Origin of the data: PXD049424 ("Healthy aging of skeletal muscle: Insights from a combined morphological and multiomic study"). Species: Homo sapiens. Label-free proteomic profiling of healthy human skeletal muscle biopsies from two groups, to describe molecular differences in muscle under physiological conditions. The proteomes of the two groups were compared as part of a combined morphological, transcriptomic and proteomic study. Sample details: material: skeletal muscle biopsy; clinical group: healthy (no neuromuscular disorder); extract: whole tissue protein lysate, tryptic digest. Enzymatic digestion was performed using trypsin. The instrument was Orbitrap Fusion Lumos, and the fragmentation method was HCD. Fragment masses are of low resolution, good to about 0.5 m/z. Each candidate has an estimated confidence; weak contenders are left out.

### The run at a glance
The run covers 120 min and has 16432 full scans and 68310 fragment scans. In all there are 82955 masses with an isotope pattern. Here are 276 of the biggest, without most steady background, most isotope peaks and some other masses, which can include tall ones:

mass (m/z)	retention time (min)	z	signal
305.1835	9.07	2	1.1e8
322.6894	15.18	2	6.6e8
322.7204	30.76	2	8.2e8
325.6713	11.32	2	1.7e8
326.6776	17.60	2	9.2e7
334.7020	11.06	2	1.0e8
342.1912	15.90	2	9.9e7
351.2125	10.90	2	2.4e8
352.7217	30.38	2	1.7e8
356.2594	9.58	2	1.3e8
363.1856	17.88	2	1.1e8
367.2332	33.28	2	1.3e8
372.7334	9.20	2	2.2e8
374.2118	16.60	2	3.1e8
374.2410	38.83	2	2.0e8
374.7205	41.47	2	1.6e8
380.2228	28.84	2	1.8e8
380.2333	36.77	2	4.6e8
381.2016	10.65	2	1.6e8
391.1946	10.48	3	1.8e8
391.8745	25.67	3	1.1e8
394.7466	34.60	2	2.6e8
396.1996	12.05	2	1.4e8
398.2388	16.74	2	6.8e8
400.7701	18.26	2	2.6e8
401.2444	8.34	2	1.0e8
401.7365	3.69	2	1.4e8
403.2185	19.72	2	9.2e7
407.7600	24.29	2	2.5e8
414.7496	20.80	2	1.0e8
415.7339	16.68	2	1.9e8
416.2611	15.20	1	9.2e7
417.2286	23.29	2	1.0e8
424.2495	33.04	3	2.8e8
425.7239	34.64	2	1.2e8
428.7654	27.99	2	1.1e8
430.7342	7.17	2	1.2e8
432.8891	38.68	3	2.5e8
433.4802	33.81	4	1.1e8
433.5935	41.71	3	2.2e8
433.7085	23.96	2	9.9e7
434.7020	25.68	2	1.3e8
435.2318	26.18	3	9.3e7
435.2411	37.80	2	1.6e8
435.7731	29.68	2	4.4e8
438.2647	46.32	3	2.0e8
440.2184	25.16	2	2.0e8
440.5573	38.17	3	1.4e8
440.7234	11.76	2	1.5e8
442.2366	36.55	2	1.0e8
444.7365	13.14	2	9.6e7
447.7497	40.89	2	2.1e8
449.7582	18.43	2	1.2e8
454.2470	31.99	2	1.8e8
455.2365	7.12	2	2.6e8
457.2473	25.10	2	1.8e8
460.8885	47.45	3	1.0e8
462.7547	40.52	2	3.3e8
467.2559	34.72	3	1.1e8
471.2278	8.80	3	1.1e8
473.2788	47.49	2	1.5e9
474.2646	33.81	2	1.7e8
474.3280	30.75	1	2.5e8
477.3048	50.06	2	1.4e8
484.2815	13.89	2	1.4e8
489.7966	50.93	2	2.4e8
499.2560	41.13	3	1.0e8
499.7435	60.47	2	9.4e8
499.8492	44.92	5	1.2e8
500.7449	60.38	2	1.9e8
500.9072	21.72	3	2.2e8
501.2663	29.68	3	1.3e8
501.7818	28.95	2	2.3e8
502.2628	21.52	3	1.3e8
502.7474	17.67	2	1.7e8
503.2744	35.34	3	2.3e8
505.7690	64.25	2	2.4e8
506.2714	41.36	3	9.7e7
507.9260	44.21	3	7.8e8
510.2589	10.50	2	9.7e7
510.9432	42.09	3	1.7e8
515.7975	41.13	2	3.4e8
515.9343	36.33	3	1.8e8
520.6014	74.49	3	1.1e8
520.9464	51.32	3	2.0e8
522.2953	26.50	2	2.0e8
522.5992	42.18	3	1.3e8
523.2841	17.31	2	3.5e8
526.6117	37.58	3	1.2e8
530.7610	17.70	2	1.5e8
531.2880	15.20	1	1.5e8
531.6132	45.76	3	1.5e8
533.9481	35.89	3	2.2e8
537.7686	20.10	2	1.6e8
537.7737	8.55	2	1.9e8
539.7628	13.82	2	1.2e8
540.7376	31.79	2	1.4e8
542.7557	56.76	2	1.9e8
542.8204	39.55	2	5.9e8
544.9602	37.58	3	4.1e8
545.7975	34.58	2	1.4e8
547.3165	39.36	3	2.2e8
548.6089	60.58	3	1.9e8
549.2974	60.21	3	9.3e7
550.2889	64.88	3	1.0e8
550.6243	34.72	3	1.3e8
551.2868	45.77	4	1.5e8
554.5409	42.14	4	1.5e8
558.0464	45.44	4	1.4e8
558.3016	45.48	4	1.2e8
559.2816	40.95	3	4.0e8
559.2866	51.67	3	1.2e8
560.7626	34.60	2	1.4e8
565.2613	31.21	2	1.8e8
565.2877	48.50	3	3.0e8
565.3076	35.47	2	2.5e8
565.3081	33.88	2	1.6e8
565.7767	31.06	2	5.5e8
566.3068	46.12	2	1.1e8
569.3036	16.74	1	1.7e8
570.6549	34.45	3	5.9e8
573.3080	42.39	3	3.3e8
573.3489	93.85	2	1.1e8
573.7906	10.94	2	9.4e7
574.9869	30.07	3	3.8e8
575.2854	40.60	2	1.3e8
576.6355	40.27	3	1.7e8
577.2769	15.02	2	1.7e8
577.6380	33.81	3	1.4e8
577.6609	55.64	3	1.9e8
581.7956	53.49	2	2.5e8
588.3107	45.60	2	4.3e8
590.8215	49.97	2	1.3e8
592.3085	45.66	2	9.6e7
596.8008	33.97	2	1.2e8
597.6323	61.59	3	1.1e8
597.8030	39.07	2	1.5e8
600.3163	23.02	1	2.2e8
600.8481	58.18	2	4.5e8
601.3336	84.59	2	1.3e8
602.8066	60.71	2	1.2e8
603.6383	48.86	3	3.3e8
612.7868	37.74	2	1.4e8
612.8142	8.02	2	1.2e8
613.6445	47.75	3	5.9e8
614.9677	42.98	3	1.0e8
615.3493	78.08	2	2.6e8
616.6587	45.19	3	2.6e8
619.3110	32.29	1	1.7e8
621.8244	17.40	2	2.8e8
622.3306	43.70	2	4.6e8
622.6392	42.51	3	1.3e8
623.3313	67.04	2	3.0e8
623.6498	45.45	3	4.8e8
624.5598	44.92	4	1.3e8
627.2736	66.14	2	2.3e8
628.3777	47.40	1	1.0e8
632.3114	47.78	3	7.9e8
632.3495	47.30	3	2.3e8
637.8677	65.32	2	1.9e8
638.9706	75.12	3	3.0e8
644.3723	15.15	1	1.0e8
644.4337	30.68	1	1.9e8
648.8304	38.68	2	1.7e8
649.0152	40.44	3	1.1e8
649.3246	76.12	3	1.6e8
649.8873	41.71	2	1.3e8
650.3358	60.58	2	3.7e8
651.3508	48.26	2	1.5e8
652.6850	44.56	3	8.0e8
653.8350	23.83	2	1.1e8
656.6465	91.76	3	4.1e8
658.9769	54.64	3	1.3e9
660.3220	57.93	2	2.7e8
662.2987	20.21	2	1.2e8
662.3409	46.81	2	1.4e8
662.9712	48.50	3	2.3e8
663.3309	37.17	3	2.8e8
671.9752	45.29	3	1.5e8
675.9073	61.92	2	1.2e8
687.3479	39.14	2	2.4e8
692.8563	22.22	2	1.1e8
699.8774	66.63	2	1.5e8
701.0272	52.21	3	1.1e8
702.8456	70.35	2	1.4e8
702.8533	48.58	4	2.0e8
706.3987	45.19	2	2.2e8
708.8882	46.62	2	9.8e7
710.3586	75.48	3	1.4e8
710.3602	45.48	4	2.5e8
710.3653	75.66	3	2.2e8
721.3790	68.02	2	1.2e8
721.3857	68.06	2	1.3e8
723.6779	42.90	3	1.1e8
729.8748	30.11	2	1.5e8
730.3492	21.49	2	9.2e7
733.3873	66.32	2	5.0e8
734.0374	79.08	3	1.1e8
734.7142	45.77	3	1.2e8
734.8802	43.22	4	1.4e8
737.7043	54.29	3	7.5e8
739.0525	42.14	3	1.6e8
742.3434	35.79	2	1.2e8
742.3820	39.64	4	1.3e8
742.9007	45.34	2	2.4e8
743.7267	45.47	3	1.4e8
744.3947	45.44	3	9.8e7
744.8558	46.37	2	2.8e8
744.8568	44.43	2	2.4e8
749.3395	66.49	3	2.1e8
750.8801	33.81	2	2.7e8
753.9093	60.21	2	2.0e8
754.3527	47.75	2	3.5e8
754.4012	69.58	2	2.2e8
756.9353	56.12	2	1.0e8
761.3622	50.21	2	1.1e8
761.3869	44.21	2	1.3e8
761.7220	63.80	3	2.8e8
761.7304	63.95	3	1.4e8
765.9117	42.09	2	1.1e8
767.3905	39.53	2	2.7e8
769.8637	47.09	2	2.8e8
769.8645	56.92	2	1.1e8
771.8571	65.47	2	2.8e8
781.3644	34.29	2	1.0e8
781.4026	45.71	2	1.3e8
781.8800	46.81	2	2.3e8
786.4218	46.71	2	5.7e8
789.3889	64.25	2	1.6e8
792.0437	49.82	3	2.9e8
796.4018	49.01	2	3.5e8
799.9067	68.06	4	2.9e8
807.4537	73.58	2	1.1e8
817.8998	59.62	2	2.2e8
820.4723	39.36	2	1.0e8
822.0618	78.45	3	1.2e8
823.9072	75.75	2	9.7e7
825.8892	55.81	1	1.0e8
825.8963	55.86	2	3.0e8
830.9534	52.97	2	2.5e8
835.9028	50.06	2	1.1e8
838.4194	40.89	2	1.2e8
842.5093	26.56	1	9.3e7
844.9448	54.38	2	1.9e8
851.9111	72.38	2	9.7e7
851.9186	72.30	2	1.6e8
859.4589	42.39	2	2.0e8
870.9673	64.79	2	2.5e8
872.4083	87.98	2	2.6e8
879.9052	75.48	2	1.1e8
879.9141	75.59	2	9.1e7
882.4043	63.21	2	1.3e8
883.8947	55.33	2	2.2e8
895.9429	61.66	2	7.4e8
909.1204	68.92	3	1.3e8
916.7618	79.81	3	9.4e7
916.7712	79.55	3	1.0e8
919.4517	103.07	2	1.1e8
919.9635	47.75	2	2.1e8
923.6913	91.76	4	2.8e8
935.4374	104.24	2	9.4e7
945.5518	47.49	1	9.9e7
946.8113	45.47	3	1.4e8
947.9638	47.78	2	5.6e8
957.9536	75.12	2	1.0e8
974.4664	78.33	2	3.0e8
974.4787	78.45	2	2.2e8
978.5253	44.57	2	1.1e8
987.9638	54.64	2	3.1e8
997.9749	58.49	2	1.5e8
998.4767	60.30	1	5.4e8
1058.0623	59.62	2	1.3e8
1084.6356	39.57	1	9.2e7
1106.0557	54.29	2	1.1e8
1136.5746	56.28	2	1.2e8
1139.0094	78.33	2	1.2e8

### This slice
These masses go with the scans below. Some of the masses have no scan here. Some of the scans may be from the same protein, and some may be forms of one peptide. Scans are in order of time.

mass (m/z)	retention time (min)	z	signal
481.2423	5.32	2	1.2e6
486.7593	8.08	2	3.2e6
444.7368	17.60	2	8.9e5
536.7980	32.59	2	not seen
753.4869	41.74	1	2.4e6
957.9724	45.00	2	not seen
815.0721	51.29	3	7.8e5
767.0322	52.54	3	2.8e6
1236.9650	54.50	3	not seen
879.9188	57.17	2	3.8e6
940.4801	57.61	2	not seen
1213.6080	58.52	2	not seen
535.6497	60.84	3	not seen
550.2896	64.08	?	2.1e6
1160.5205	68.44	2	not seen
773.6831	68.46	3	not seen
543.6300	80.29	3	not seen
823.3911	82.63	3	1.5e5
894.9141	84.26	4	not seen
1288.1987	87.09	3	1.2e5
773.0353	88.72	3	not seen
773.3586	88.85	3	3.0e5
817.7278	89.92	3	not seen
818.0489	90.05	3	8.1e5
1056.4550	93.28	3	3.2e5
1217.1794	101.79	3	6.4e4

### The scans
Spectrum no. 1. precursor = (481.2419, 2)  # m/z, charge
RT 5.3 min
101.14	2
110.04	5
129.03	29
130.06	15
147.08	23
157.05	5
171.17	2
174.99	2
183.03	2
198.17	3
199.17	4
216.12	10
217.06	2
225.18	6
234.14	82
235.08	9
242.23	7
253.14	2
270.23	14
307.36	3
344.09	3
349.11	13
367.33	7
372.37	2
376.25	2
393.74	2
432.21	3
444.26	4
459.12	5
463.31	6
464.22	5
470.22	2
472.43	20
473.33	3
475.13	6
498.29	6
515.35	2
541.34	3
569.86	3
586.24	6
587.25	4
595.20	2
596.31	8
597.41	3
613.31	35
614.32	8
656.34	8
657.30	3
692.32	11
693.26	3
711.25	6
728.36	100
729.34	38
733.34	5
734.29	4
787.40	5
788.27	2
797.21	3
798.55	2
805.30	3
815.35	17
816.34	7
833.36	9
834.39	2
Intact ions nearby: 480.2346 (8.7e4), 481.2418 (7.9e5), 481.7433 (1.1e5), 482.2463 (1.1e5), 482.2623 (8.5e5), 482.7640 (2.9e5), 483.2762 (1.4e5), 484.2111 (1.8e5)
Matched peaks: {"b6": 728.36, "y2": 234.14, "b6 isotope": 729.34, "b5": 613.31, "a1 or y1-H2O": 129.03, "y1": 147.08, "p-H2O^2": 472.43, "b7": 815.35, "b2": 270.23, "y3": 349.11, "y6": 692.32, "y2-H2O": 216.12, "b5 isotope": 614.32, "b5-NH3": 596.31, "b3": 367.33, "a2": 242.23, "b7 isotope": 816.34, "b6-NH3": 711.25, "b4": 498.29, "b5-NH3 isotope": 597.41, "y6 isotope": 693.26, "y7": 805.30, "b2-NH3": 253.14, "y5": 595.20}
ID: RIPMDDSK, secure
Source protein: Voltage-dependent calcium channel gamma-1 subunit (CACNG1, Q06432)

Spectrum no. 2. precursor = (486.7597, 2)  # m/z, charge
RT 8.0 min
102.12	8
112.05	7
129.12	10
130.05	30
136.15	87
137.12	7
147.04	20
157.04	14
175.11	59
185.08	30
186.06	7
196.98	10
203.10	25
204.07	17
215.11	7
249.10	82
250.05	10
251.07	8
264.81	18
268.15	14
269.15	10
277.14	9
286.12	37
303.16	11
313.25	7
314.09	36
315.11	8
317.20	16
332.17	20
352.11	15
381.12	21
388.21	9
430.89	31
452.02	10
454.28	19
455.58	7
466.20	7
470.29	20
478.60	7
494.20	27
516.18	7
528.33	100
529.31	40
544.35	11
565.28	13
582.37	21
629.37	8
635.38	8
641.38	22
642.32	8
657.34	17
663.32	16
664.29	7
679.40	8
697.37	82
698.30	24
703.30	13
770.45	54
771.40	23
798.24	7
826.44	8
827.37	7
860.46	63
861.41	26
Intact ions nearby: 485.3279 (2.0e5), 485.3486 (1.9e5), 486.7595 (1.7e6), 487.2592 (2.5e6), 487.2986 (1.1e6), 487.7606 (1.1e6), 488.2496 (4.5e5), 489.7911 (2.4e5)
Matched peaks: {"y4": 528.33, "y1 or a2": 175.11, "y6": 770.45, "y4 isotope": 529.31, "y2-NH3": 286.12, "b3-H2O": 314.09, "b2-H2O": 185.08, "b2": 203.10, "y6 isotope": 771.40, "y5": 641.38, "b3": 332.17, "y4^2": 264.81, "y1-H2O": 157.04, "y2": 303.16, "y5 isotope": 642.32}
ID: TTELPQQR, secure
Source protein: Nebulin (NEB, P20929)

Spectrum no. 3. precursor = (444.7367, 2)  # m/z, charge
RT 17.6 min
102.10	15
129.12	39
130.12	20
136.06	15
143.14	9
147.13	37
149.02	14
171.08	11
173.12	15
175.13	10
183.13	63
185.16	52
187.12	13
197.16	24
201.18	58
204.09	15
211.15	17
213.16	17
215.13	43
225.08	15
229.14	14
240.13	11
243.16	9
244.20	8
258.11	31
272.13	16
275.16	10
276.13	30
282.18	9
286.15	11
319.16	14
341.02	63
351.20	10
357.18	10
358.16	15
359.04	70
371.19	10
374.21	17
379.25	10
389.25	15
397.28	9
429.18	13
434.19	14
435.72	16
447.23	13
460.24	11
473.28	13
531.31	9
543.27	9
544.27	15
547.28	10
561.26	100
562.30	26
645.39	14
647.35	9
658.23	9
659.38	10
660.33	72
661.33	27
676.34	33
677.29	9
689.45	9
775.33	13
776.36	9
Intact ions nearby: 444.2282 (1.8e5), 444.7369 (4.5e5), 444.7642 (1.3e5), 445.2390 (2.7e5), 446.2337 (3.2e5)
Matched peaks: {"y5": 561.26, "y6": 660.33, "a2": 201.18, "y1-H2O": 129.12, "y1": 147.13, "y2": 276.13, "y6 isotope": 661.33, "y5 isotope": 562.30, "b2-H2O": 211.15, "p-H2O^2": 435.72, "a1": 102.10, "y3": 389.25, "b2": 229.14}
ID: EVVDGLEK, probable

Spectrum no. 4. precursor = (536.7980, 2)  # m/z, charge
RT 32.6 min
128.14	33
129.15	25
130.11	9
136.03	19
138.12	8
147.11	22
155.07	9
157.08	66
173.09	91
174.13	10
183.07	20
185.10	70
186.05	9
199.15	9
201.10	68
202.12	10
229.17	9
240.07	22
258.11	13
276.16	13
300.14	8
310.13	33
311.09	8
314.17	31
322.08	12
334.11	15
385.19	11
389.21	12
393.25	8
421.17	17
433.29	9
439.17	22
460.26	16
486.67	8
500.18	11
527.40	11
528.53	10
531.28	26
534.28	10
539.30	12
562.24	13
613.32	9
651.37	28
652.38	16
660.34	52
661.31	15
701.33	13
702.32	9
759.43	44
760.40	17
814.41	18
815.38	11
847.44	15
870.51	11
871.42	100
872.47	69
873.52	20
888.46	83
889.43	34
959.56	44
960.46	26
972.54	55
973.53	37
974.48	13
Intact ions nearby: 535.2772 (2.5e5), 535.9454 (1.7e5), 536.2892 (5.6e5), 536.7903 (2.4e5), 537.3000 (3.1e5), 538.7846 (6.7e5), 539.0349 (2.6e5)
Matched peaks: {"y8": 888.46, "b2": 185.10, "a2": 157.08, "y6": 660.34, "y7": 759.43, "y9": 959.56, "y8 isotope": 889.43, "b3": 314.17, "y5": 531.28, "y9 isotope": 960.46, "y1": 147.11, "y7 isotope": 760.40, "y4": 460.26, "y6 isotope": 661.31, "y2": 276.16, "y2-H2O": 258.11, "y3": 389.21, "a4": 385.19, "b6": 613.32}
ID: LAEVEAALEK, secure
Source protein: Plectin (PLEC, Q15149)

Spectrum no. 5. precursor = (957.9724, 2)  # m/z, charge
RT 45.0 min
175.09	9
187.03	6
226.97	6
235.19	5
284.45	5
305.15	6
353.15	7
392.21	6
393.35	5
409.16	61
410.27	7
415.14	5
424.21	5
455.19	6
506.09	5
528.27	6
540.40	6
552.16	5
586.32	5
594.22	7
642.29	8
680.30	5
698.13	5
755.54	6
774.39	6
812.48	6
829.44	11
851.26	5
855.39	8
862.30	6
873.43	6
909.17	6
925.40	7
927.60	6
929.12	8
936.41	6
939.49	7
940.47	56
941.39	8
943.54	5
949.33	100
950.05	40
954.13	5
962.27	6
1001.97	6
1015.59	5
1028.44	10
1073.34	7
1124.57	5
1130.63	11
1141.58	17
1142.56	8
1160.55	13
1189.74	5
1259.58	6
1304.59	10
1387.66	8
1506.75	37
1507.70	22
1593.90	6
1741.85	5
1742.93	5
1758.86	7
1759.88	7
Matched peaks: {"p-H2O^2": 949.33, "y3": 409.16, "b13": 1506.75, "b13 isotope": 1507.70, "b10": 1141.58, "y10": 1160.55, "b9": 1028.44, "b11": 1304.59, "y1": 175.09, "y12": 1387.66, "b5": 642.29, "y15": 1758.86, "y15 isotope": 1759.88, "y3 isotope": 410.27, "y5-NH3": 594.22, "b4": 528.27, "y6": 774.39, "y2-NH3": 305.15, "y3-NH3": 392.21, "y15-NH3 isotope": 1742.93, "y15-NH3": 1741.85, "b10-NH3": 1124.57}
ID: RNQENISSVLYSDSFR, secure
Source protein: Nebulin (NEB, P20929)

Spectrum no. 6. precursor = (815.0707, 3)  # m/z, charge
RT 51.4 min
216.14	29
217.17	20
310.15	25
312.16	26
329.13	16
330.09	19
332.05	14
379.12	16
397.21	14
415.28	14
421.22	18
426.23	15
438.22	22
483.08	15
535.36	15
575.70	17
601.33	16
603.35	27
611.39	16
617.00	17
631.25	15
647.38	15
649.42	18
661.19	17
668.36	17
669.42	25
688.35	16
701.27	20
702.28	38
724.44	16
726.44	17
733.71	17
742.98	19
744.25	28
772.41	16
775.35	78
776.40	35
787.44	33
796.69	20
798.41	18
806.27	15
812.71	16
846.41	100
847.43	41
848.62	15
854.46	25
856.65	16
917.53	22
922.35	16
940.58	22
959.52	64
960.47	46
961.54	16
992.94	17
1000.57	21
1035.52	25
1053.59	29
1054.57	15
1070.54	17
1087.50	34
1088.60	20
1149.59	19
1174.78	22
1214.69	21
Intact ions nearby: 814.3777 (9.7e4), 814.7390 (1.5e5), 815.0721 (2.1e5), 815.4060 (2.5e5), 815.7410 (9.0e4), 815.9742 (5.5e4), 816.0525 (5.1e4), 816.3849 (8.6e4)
Matched peaks: {"y7": 846.41, "y6": 775.35, "y8": 959.52, "y8 isotope": 960.47, "y7 isotope": 847.43, "y6 isotope": 776.40, "y9": 1087.50, "b9": 1053.59, "b3-H2O": 312.16, "y2": 310.15, "b9-H2O": 1035.52, "b12-H2O^2": 669.42, "y3": 438.22, "b8": 940.58, "y17^2": 1000.57, "y9 isotope": 1088.60, "b10-H2O": 1149.59, "b3": 330.09, "y3-NH3 or b7^2": 421.22, "y9-NH3": 1070.54, "y4": 601.33, "y5": 688.35, "b9 isotope": 1054.57, "a4": 415.28}
ID: ESLIM[+15.9949]NHVLNTSQLASSYQYK via the M+1 peak, probable
Source protein: Nebulin (NEB, P20929)

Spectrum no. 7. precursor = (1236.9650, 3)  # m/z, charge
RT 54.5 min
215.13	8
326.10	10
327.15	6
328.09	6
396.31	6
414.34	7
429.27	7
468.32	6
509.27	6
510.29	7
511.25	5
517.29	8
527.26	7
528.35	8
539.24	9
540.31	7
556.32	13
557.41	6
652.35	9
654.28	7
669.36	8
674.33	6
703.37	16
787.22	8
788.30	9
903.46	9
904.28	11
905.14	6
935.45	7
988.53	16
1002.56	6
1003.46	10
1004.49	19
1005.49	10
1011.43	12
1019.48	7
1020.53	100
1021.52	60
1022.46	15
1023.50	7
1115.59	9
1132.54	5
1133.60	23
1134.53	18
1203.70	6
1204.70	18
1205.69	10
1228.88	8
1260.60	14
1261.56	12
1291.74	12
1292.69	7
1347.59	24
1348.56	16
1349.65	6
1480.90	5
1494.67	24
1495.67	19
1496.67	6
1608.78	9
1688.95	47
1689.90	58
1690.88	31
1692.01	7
Matched peaks: no ion series assigned
ID: unassigned

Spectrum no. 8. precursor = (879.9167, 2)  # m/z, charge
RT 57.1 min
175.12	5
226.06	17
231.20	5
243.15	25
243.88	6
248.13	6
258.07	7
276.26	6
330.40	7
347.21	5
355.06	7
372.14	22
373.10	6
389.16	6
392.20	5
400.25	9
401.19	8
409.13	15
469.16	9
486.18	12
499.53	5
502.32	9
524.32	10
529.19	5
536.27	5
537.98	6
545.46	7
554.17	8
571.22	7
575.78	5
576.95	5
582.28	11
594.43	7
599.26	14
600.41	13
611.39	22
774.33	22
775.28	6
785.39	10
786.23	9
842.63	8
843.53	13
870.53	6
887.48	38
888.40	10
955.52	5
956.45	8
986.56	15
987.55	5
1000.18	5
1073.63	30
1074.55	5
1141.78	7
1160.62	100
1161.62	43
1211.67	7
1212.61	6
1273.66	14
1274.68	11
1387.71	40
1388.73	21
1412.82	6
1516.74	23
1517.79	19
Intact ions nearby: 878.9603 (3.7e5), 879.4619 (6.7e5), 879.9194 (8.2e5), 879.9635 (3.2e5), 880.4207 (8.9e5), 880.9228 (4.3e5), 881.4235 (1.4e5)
Against scan 5, the neutral mass is about 156.11 Da lighter. Recurring here: that scan's y1, y3, y6, y10 and y12. Moved by the same mass: scan 5's b4 to 372.14 (b3 here), b5 to 486.18 (b4 here).
Matched peaks: {"y10": 1160.62, "y10 isotope": 1161.62, "y12": 1387.71, "y7": 887.48, "y9": 1073.63, "b2": 243.15, "y13": 1516.74, "b3": 372.14, "y5": 611.39, "y6": 774.33, "y12 isotope": 1388.73, "y13 isotope": 1517.79, "b2-NH3": 226.06, "y8": 986.56, "y3": 409.13, "y11": 1273.66, "b5": 599.26, "b4": 486.18, "b5-NH3": 582.28, "y11 isotope": 1274.68, "y4": 524.32, "y7 isotope": 888.40, "b4-NH3": 469.16, "b3-NH3": 355.06, "a5": 571.22, "y6 isotope": 775.28, "b3 isotope": 373.10, "y7-NH3": 870.53, "y3-NH3": 392.20, "y1": 175.12, "y9 isotope": 1074.55, "y8 isotope": 987.55}
ID: NQENISSVLYSDSFR, secure
Source protein: Nebulin (NEB, P20929)

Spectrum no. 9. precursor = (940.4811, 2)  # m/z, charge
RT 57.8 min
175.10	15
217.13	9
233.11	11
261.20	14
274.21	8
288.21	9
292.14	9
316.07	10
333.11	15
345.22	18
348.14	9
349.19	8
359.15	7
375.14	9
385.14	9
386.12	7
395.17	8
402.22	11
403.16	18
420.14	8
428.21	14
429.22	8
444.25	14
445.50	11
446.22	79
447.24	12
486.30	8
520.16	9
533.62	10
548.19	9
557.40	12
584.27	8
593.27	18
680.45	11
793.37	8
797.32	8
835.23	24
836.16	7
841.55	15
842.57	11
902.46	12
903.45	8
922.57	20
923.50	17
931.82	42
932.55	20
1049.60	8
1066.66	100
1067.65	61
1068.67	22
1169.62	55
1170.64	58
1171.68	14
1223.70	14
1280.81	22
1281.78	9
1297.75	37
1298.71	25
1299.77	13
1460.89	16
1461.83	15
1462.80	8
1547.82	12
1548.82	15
Matched peaks: {"y10": 1066.66, "y10 isotope": 1067.65, "y11": 1169.62, "p-H2O^2": 931.82, "y12": 1297.75, "y12 isotope": 1298.71, "y3": 345.22, "b4-NH3": 403.16, "y13": 1460.89, "b3": 333.11, "y13 isotope": 1461.83, "y8": 841.55, "y1": 175.10, "y4": 444.25, "y5": 557.40, "y14": 1547.82, "b4-H2O": 402.22, "b3-NH3": 316.07, "y2": 274.21, "b4": 420.14, "y10-NH3": 1049.60, "b7-NH3": 797.32}
ID: QGFSYQCPQGQVIVAVR, probable
Source protein: Dermatopontin (DPT, Q07507)

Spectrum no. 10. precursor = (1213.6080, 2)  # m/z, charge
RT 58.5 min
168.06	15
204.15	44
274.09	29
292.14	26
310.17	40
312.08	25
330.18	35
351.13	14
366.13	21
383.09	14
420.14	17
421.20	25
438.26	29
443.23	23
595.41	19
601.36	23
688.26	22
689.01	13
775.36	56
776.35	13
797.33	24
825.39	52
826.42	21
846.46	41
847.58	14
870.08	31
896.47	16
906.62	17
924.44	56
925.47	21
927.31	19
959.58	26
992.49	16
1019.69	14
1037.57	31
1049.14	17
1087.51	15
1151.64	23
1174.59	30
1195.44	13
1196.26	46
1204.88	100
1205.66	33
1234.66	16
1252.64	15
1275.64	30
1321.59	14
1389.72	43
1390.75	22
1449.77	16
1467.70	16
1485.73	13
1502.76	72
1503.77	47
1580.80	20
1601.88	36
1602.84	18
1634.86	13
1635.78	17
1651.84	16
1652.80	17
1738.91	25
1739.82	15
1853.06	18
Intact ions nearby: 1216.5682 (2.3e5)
Matched peaks: {"p-H2O^2": 1204.88, "y13": 1502.76, "y6": 775.36, "b8": 924.44, "b7": 825.39, "y13 isotope": 1503.77, "y12": 1389.72, "y7": 846.46, "y2": 310.17, "y14": 1601.88, "b3": 330.18, "y15^2 or b16^2": 870.08, "b9": 1037.57, "y10": 1174.59, "y11": 1275.64, "y3": 438.26, "y2-H2O": 292.14, "y8": 959.58, "y3-NH3": 421.20, "y15 or b16": 1738.91, "b3-H2O": 312.08, "a7": 797.33, "y4": 601.36, "b10": 1151.64, "b4": 443.23, "y12 isotope": 1390.75, "y5 or b6": 688.26, "b8 isotope": 925.47, "b7 isotope": 826.42, "b14": 1580.80, "y16^2": 927.31, "y14 isotope": 1602.84, "y16": 1853.06, "y18^2": 1049.14, "b15 isotope": 1652.80, "b15-NH3 isotope": 1635.78, "b13-H2O": 1449.77, "b15": 1651.84, "y17^2": 992.49, "b11-H2O": 1234.66, "b13": 1467.70, "a8": 896.47, "y9": 1087.51, "b11": 1252.64, "y7 isotope": 847.58, "b12-H2O": 1321.59, "b9-H2O": 1019.69, "b15-NH3": 1634.86, "y13-NH3": 1485.73, "y6 isotope": 776.35}
ID: ESLIMNHVLNTSQLASSYQYK, secure
Source protein: Nebulin (NEB, P20929)

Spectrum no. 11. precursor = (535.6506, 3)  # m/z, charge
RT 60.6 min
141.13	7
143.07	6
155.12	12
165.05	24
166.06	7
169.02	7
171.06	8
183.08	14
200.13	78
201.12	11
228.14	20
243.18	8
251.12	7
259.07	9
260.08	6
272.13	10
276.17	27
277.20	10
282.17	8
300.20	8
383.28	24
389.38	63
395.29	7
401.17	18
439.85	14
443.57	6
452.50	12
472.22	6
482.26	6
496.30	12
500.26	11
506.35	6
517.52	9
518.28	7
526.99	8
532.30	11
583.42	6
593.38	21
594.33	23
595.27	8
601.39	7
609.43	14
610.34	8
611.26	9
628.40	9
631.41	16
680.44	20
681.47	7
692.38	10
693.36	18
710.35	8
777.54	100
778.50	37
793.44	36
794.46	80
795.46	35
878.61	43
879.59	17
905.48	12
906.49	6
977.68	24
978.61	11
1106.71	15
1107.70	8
Matched peaks: {"y7": 777.54, "a2": 200.13, "y7^2": 389.38, "y8": 878.61, "y7 isotope": 778.50, "y3": 383.28, "y9": 977.68, "y6": 680.44, "b2": 228.14, "y8 isotope": 879.59, "y10": 1106.71, "y8^2": 439.85, "y5": 609.43, "y4": 496.30, "y9 isotope": 978.61, "b6": 628.40, "y10 isotope": 1107.70, "b7-NH3": 710.35, "y11-H2O^2": 601.39, "y6 isotope": 681.47, "b5-NH3": 482.26}
ID: NLTGLEVTPALLHVK, secure
Source protein: Nebulin (NEB, P20929)

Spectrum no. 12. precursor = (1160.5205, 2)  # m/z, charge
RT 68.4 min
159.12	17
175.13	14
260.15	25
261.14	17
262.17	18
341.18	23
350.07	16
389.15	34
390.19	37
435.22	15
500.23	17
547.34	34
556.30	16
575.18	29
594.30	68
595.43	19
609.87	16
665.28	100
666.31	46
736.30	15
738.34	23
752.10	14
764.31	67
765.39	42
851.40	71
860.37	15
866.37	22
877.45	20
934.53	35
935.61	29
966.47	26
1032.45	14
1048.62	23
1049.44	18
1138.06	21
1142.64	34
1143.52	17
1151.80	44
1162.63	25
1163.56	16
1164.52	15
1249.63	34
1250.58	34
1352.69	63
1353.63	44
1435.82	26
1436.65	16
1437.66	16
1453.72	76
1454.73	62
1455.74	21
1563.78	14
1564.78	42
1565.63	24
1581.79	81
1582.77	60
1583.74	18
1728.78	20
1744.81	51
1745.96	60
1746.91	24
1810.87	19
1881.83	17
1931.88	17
Matched peaks: {"y6": 665.28, "y15": 1581.79, "y14": 1453.72, "y5": 594.30, "y7": 764.31, "y13": 1352.69, "y14 isotope": 1454.73, "y15 isotope": 1582.77, "y16 isotope": 1745.96, "y16": 1744.81, "y6 isotope": 666.31, "y13 isotope": 1353.63, "y7 isotope": 765.39, "y3": 390.19, "y9": 934.53, "b4": 389.15, "y12": 1249.63, "y12 isotope": 1250.58, "b5": 575.18, "b3": 260.15, "y11": 1162.63, "y10": 1048.62, "b6": 738.34, "b7": 866.37, "y8": 877.45, "y5 isotope": 595.43, "y10 isotope": 1049.44, "y2": 262.17, "immonium W": 159.12, "y11 isotope": 1163.56, "y8-NH3": 860.37, "y15-H2O": 1563.78, "y1": 175.13}
ID: AGMEWYQTCSNNGLVAGFQSR via the M+1 peak, favoured or AGMEWYQTCSNN[+0.9840]GLVAGFQSR, outside chance
Either deamidation, or the instrument picked a heavier isotope.
Source protein: Dermatopontin (DPT, Q07507)

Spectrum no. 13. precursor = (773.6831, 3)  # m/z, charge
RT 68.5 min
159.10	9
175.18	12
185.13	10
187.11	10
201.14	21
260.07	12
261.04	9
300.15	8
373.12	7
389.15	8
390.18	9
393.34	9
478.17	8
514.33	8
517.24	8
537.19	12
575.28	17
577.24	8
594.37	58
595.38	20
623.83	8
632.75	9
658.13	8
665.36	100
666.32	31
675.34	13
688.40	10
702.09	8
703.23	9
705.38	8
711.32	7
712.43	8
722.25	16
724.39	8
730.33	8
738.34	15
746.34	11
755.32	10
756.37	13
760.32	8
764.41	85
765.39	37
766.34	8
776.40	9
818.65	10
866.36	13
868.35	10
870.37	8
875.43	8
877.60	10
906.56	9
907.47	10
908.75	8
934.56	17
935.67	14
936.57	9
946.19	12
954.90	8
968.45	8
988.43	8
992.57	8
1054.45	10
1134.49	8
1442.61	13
Matched peaks: {"y6": 665.36, "y7": 764.41, "y5": 594.37, "y7 isotope": 765.39, "y6 isotope": 666.32, "y5 isotope": 595.38, "b5": 575.28, "y9": 934.56, "b13^2": 722.25, "b6": 738.34, "b7": 866.36, "b13": 1442.61, "b3": 260.07, "y1": 175.18, "y4": 537.19, "y7-H2O": 746.34, "y8": 877.60, "immonium W": 159.10, "y3": 390.18, "y5-NH3": 577.24, "b4": 389.15}
ID: AGMEWYQTCSNNGLVAGFQSR, probable
Source protein: Dermatopontin (DPT, Q07507)

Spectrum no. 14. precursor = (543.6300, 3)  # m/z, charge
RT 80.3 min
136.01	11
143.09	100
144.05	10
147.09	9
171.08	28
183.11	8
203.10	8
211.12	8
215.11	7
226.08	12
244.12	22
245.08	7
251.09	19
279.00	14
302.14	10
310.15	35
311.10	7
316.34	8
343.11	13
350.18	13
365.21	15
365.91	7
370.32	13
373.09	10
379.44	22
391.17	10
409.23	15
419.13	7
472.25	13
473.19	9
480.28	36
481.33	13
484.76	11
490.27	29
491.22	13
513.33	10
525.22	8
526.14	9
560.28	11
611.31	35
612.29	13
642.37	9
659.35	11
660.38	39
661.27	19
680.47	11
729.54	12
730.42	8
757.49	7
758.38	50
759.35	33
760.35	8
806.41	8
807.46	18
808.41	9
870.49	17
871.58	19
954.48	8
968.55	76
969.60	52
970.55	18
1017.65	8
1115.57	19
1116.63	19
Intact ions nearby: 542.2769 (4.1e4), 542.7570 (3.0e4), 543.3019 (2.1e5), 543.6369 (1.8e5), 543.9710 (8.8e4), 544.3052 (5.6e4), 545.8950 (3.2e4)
Matched peaks: no ion series assigned
ID: unknown

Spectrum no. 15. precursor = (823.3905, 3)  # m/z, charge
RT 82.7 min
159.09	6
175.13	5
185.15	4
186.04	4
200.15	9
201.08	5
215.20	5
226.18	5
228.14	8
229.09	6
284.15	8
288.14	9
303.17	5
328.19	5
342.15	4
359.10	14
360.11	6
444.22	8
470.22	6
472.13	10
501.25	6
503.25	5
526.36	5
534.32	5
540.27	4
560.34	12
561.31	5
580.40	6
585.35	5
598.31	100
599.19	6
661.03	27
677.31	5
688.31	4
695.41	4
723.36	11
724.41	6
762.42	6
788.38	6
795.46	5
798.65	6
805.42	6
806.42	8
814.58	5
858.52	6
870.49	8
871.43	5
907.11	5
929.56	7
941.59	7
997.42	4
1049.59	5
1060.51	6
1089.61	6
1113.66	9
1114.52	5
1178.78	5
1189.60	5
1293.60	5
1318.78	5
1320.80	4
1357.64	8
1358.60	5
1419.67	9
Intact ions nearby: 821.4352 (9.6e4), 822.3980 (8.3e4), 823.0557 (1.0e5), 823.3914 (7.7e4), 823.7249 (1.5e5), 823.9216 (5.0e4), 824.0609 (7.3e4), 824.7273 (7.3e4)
Matched peaks: {"b4": 359.10, "y5": 560.34, "y6": 723.36, "b5": 472.13, "b3": 288.14, "y9": 1113.66, "y7": 870.49, "a5": 444.22, "y11": 1357.64, "immonium W": 159.09, "y13-H2O^2": 762.42, "y6 isotope": 724.41, "y4": 503.25, "y9 isotope": 1114.52, "y1": 175.13, "y5 isotope": 561.31, "y2": 303.17, "b6": 585.35, "y7 isotope": 871.43, "y11 isotope": 1358.60, "b10": 997.42}
ID: DGDAIINVQAIDEGWM[+15.9949]YGTVQR via the M+1 peak, secure
Source protein: Nebulin (NEB, P20929)

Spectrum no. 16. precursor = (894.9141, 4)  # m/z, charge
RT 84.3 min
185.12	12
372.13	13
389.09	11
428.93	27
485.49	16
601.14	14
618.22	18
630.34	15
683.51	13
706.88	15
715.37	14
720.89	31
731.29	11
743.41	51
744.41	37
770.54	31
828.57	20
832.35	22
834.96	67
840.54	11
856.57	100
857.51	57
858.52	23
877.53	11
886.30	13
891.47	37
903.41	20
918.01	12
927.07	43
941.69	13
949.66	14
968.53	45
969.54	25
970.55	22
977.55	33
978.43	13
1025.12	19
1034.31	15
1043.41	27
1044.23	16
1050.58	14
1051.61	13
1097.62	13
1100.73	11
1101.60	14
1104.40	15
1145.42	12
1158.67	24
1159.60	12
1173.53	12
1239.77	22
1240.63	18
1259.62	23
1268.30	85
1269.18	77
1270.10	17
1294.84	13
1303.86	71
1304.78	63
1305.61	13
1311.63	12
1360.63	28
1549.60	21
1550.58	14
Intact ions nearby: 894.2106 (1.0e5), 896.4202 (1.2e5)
Matched peaks: {"b8": 856.57, "b8 isotope": 857.51, "b7": 743.41, "b8^2": 428.93, "a8": 828.57, "b9^2": 485.49, "b6": 630.34, "a7": 715.37, "y19^2": 1101.60, "b7^2": 372.13, "b11": 1097.62, "b30^3": 1100.73, "a3": 389.09}
ID: RPYGVGLLIAGYDDMGPHIFQTCPSANYFDCR, probable
Source protein: Proteasome subunit alpha type-1 (PSMA1, P25786)

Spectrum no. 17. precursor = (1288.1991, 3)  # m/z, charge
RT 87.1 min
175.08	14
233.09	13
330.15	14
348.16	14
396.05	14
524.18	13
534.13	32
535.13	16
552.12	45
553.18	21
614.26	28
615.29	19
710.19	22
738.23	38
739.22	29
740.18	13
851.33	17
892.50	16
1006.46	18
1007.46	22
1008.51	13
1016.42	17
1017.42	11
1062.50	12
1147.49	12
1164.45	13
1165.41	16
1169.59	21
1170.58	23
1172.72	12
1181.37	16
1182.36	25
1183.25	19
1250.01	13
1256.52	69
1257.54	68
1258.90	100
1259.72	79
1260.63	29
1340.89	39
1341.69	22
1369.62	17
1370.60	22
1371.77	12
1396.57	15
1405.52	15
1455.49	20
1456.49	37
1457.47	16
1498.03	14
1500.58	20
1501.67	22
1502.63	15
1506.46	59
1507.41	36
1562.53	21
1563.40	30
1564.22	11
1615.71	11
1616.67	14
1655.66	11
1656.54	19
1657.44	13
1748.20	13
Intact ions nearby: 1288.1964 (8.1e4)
Matched peaks: {"y20^2": 1258.90, "y9": 1256.52, "y9 isotope": 1257.54, "y4": 614.26, "b20^2": 1182.36, "b13": 1501.67, "y25^2": 1562.53, "y8": 1169.59, "y23^2": 1455.49, "y11": 1500.58, "y7": 1006.46, "y10": 1369.62, "y18^2": 1181.37, "y6": 892.50, "b13 isotope": 1502.63, "y1": 175.08, "y12": 1615.71, "y26^2": 1655.66}
ID: CPYSCWLTTEYPGHYGEEMDMISYNYDYYIR, probable
Source protein: Dermatopontin (DPT, Q07507)

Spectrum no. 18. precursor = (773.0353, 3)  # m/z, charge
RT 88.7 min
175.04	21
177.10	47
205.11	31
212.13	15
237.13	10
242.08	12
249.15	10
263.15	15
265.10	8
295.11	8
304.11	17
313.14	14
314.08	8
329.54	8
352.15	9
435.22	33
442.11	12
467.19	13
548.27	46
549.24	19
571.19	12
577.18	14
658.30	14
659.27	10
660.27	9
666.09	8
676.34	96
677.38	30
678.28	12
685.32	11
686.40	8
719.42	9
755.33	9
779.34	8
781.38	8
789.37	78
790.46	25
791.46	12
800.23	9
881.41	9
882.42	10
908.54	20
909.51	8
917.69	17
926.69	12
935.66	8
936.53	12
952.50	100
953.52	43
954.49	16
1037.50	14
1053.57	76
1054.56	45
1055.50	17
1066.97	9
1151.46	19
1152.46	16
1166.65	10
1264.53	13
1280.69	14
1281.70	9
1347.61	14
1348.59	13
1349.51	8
Matched peaks: {"y7": 952.50, "y5": 676.34, "y6": 789.37, "y8": 1053.57, "a2": 177.10, "y4": 548.27, "y8 isotope": 1054.56, "y7 isotope": 953.52, "y3": 435.22, "b2": 205.11, "y5 isotope": 677.38, "y6 isotope": 790.46, "y1": 175.04, "b10": 1151.46, "y4 isotope": 549.24, "y2": 304.11, "b10 isotope": 1152.46, "b12-H2O": 1347.61, "y5-H2O": 658.30, "b9": 1037.50, "y10": 1280.69, "b4": 467.19, "b11": 1264.53, "b12-H2O isotope": 1348.59, "y9": 1166.65, "b3": 352.15, "y10 isotope": 1281.70, "b7": 779.34}
ID: GFFDPNTEENLTYLQLMER, secure
Source protein: Plectin (PLEC, Q15149)

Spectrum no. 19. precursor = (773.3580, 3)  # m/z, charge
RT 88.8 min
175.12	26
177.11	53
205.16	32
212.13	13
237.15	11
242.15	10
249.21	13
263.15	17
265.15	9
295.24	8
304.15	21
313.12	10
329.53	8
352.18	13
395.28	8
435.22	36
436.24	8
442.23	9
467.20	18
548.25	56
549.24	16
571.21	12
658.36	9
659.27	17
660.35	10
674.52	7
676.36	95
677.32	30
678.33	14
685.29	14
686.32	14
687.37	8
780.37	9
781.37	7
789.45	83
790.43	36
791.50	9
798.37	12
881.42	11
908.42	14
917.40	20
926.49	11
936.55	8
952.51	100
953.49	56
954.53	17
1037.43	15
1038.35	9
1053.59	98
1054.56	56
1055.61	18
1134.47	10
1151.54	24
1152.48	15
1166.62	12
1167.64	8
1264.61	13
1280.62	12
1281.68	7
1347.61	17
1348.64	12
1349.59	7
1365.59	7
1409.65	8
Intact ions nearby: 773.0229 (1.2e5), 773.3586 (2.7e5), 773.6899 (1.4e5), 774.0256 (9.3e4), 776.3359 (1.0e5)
Compared with scan 18, the neutral mass is about 0.97 Da heavier. Recurring here: that scan's y2, y3, y4, y5, y6, y7, y8 and y9.
Matched peaks: {"y7": 952.51, "y8": 1053.59, "y5": 676.36, "y6": 789.45, "y8 isotope": 1054.56, "y4": 548.25, "y7 isotope": 953.49, "a2": 177.11, "y6 isotope": 790.43, "y3": 435.22, "b2": 205.16, "y5 isotope": 677.32, "y1": 175.12, "y2": 304.15, "y15-H2O^2": 917.40, "b4": 467.20, "y5-NH3": 659.27, "y4 isotope": 549.24, "b9": 1037.43, "b8": 908.42, "b3": 352.18, "y10-NH3": 1264.61, "y9": 1166.62, "y15^2": 926.49, "y5-NH3 isotope": 660.35, "b10-H2O": 1134.47, "y5-H2O": 658.36, "b9 isotope": 1038.35, "y6^2": 395.28, "y9 isotope": 1167.64, "y3 isotope": 436.24, "y10": 1281.68}
ID: GFFDPNTEEN[+0.9840]LTYLQLMER, favoured or GFFDPN[+0.9840]TEENLTYLQLMER, outside chance or GFFDPNTEENLTYLQLMER via the M+1 peak, outside chance
Source protein: Plectin (PLEC, Q15149)

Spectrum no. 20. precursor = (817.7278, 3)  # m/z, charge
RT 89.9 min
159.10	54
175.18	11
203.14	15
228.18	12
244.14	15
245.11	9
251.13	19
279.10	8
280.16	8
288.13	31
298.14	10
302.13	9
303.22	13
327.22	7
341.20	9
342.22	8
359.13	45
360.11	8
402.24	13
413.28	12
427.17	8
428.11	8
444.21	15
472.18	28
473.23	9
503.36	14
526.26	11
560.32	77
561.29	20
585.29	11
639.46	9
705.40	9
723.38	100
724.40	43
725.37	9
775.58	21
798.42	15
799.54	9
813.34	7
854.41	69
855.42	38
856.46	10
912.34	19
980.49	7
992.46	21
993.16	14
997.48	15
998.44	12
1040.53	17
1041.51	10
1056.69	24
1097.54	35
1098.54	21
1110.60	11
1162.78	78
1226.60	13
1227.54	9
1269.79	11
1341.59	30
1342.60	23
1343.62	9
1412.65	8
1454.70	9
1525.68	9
Matched peaks: {"y6": 723.38, "y5": 560.32, "y7": 854.41, "immonium W": 159.10, "b4": 359.13, "y6 isotope": 724.40, "y7 isotope": 855.42, "y9": 1097.54, "b3": 288.13, "y11": 1341.59, "b5": 472.18, "y11 isotope": 1342.60, "y9 isotope": 1098.54, "y5 isotope": 561.29, "y8": 1040.53, "b8": 798.42, "a5": 444.21, "b10": 997.48, "y4": 503.36, "y10": 1226.60, "y2": 303.22, "y3": 402.24, "b10 isotope": 998.44, "y1": 175.18, "b6": 585.29, "b11": 1110.60, "y8 isotope": 1041.51, "y12": 1454.70, "b5 isotope": 473.23, "y6-H2O": 705.40, "y13": 1525.68, "y10 isotope": 1227.54, "b4 isotope": 360.11, "b10-NH3": 980.49}
ID: DGDAIINVQAIDEGWMYGTVQR, secure
Source protein: Nebulin (NEB, P20929)

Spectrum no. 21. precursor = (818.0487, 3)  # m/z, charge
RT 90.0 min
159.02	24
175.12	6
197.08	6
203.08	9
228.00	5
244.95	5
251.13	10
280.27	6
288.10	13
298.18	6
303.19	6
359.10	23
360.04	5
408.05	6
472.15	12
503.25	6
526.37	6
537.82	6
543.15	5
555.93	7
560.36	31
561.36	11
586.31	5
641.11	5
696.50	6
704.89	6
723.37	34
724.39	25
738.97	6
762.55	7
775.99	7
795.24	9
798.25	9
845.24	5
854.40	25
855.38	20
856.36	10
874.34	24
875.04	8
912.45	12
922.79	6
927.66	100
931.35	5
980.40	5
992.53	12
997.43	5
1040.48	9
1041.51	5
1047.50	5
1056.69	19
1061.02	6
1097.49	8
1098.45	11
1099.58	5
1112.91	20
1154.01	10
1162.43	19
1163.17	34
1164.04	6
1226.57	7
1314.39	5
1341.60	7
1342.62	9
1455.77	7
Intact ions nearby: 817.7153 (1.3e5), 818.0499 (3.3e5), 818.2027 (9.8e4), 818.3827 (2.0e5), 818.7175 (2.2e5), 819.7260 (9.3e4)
Matched peaks: {"y6": 723.37, "y5": 560.36, "y7": 854.40, "immonium W": 159.02, "b4": 359.10, "b3": 288.10, "b5": 472.15, "y5 isotope": 561.36, "b8": 798.25, "y8": 1040.48, "y9": 1097.49, "y11": 1341.60, "y2": 303.19, "y1": 175.12, "y4": 503.25, "b4 isotope": 360.04, "y8 isotope": 1041.51, "y18^2": 1047.50, "b10-H2O": 980.40}
ID: DGDAIINVQ[+0.9840]AIDEGWMYGTVQR, outside chance or DGDAIINVQAIDEGWMYGTVQR via the M+1 peak, outside chance or DGDAIIN[+0.9840]VQAIDEGWMYGTVQR, outside chance
Source protein: Nebulin (NEB, P20929), if the peptide is right

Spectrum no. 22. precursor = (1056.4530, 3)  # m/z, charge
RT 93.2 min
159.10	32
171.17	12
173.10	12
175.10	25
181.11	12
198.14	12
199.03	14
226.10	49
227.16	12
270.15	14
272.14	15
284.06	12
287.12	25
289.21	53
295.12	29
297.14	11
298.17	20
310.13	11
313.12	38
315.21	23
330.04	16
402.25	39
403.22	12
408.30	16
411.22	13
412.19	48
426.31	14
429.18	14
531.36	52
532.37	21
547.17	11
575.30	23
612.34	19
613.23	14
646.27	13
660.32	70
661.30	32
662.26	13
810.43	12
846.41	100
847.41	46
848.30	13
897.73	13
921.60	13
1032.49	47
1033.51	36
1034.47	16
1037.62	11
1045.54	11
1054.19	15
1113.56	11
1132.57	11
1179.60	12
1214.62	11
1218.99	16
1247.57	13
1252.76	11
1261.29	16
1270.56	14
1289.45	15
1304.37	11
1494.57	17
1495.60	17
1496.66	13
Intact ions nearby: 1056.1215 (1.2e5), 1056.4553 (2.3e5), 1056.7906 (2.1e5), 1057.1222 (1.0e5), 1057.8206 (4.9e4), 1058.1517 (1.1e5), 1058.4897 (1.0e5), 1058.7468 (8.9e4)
Matched peaks: no ion series assigned
ID: not identified

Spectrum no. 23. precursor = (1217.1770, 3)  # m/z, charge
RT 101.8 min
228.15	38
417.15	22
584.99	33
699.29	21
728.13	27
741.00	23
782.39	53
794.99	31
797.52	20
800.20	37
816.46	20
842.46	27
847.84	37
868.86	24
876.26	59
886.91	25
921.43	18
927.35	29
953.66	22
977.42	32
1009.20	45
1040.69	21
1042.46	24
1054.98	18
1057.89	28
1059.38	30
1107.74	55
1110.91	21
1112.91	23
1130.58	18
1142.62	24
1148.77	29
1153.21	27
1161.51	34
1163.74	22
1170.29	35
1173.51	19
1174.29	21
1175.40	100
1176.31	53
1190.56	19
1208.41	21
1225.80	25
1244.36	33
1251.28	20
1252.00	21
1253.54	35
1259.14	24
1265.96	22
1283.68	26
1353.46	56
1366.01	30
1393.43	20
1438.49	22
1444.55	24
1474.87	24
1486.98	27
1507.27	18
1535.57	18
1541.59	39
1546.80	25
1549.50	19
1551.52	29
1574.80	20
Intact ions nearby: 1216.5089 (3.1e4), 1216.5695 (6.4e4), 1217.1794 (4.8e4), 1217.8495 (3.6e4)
Matched peaks: no ion series assigned
ID: unidentified

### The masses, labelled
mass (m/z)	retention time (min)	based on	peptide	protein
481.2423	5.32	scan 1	RIPMDDSK	CACNG1
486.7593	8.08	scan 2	TTELPQQR	NEB
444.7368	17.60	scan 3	EVVDGLEK	-
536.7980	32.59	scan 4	LAEVEAALEK	PLEC
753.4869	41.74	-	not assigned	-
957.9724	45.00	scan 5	RNQENISSVLYSDSFR	NEB
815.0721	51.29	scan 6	ESLIM[+15.9949]NHVLNTSQLASSYQYK via the M+1 peak	NEB
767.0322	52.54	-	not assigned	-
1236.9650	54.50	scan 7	not assigned	-
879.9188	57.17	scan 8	NQENISSVLYSDSFR	NEB
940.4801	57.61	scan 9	QGFSYQCPQGQVIVAVR	DPT
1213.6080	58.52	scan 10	ESLIMNHVLNTSQLASSYQYK	NEB
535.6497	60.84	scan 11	NLTGLEVTPALLHVK	NEB
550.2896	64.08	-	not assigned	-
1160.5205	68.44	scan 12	AGMEWYQTCSNNGLVAGFQSR via the M+1 peak (uncertain)	DPT
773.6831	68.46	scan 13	AGMEWYQTCSNNGLVAGFQSR	DPT
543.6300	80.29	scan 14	not assigned	-
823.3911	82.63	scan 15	DGDAIINVQAIDEGWM[+15.9949]YGTVQR via the M+1 peak	NEB
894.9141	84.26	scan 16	RPYGVGLLIAGYDDMGPHIFQTCPSANYFDCR	PSMA1
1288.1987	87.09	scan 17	CPYSCWLTTEYPGHYGEEMDMISYNYDYYIR	DPT
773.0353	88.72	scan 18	GFFDPNTEENLTYLQLMER	PLEC
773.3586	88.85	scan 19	GFFDPNTEEN[+0.9840]LTYLQLMER (modification uncertain)	PLEC
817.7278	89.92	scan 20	DGDAIINVQAIDEGWMYGTVQR	NEB
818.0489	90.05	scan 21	DGDAIINVQ[+0.9840]AIDEGWMYGTVQR (only a guess)	NEB, if the peptide is right
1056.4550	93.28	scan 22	not assigned	-
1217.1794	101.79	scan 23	not assigned	-

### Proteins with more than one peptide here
- Scans 2, 5, 6, 8, 10, 11, 15 and 20: 6 peptides of Nebulin (NEB, P20929). These scans cover residues 7549-7569, 7650-7664, 8248-8263, 8439-8446 and 8489-8510 of its 8525 residues. Scan 21 may belong here too.
- Scans 4, 18 and 19: 2 peptides of Plectin (PLEC, Q15149). These scans cover residues 1499-1508 and 4226-4244 of its 4684 residues.
- Scans 9, 12, 13 and 17: 3 peptides of Dermatopontin (DPT, Q07507). These scans cover residues 44-60, 98-118 and 139-169 of its 201 residues.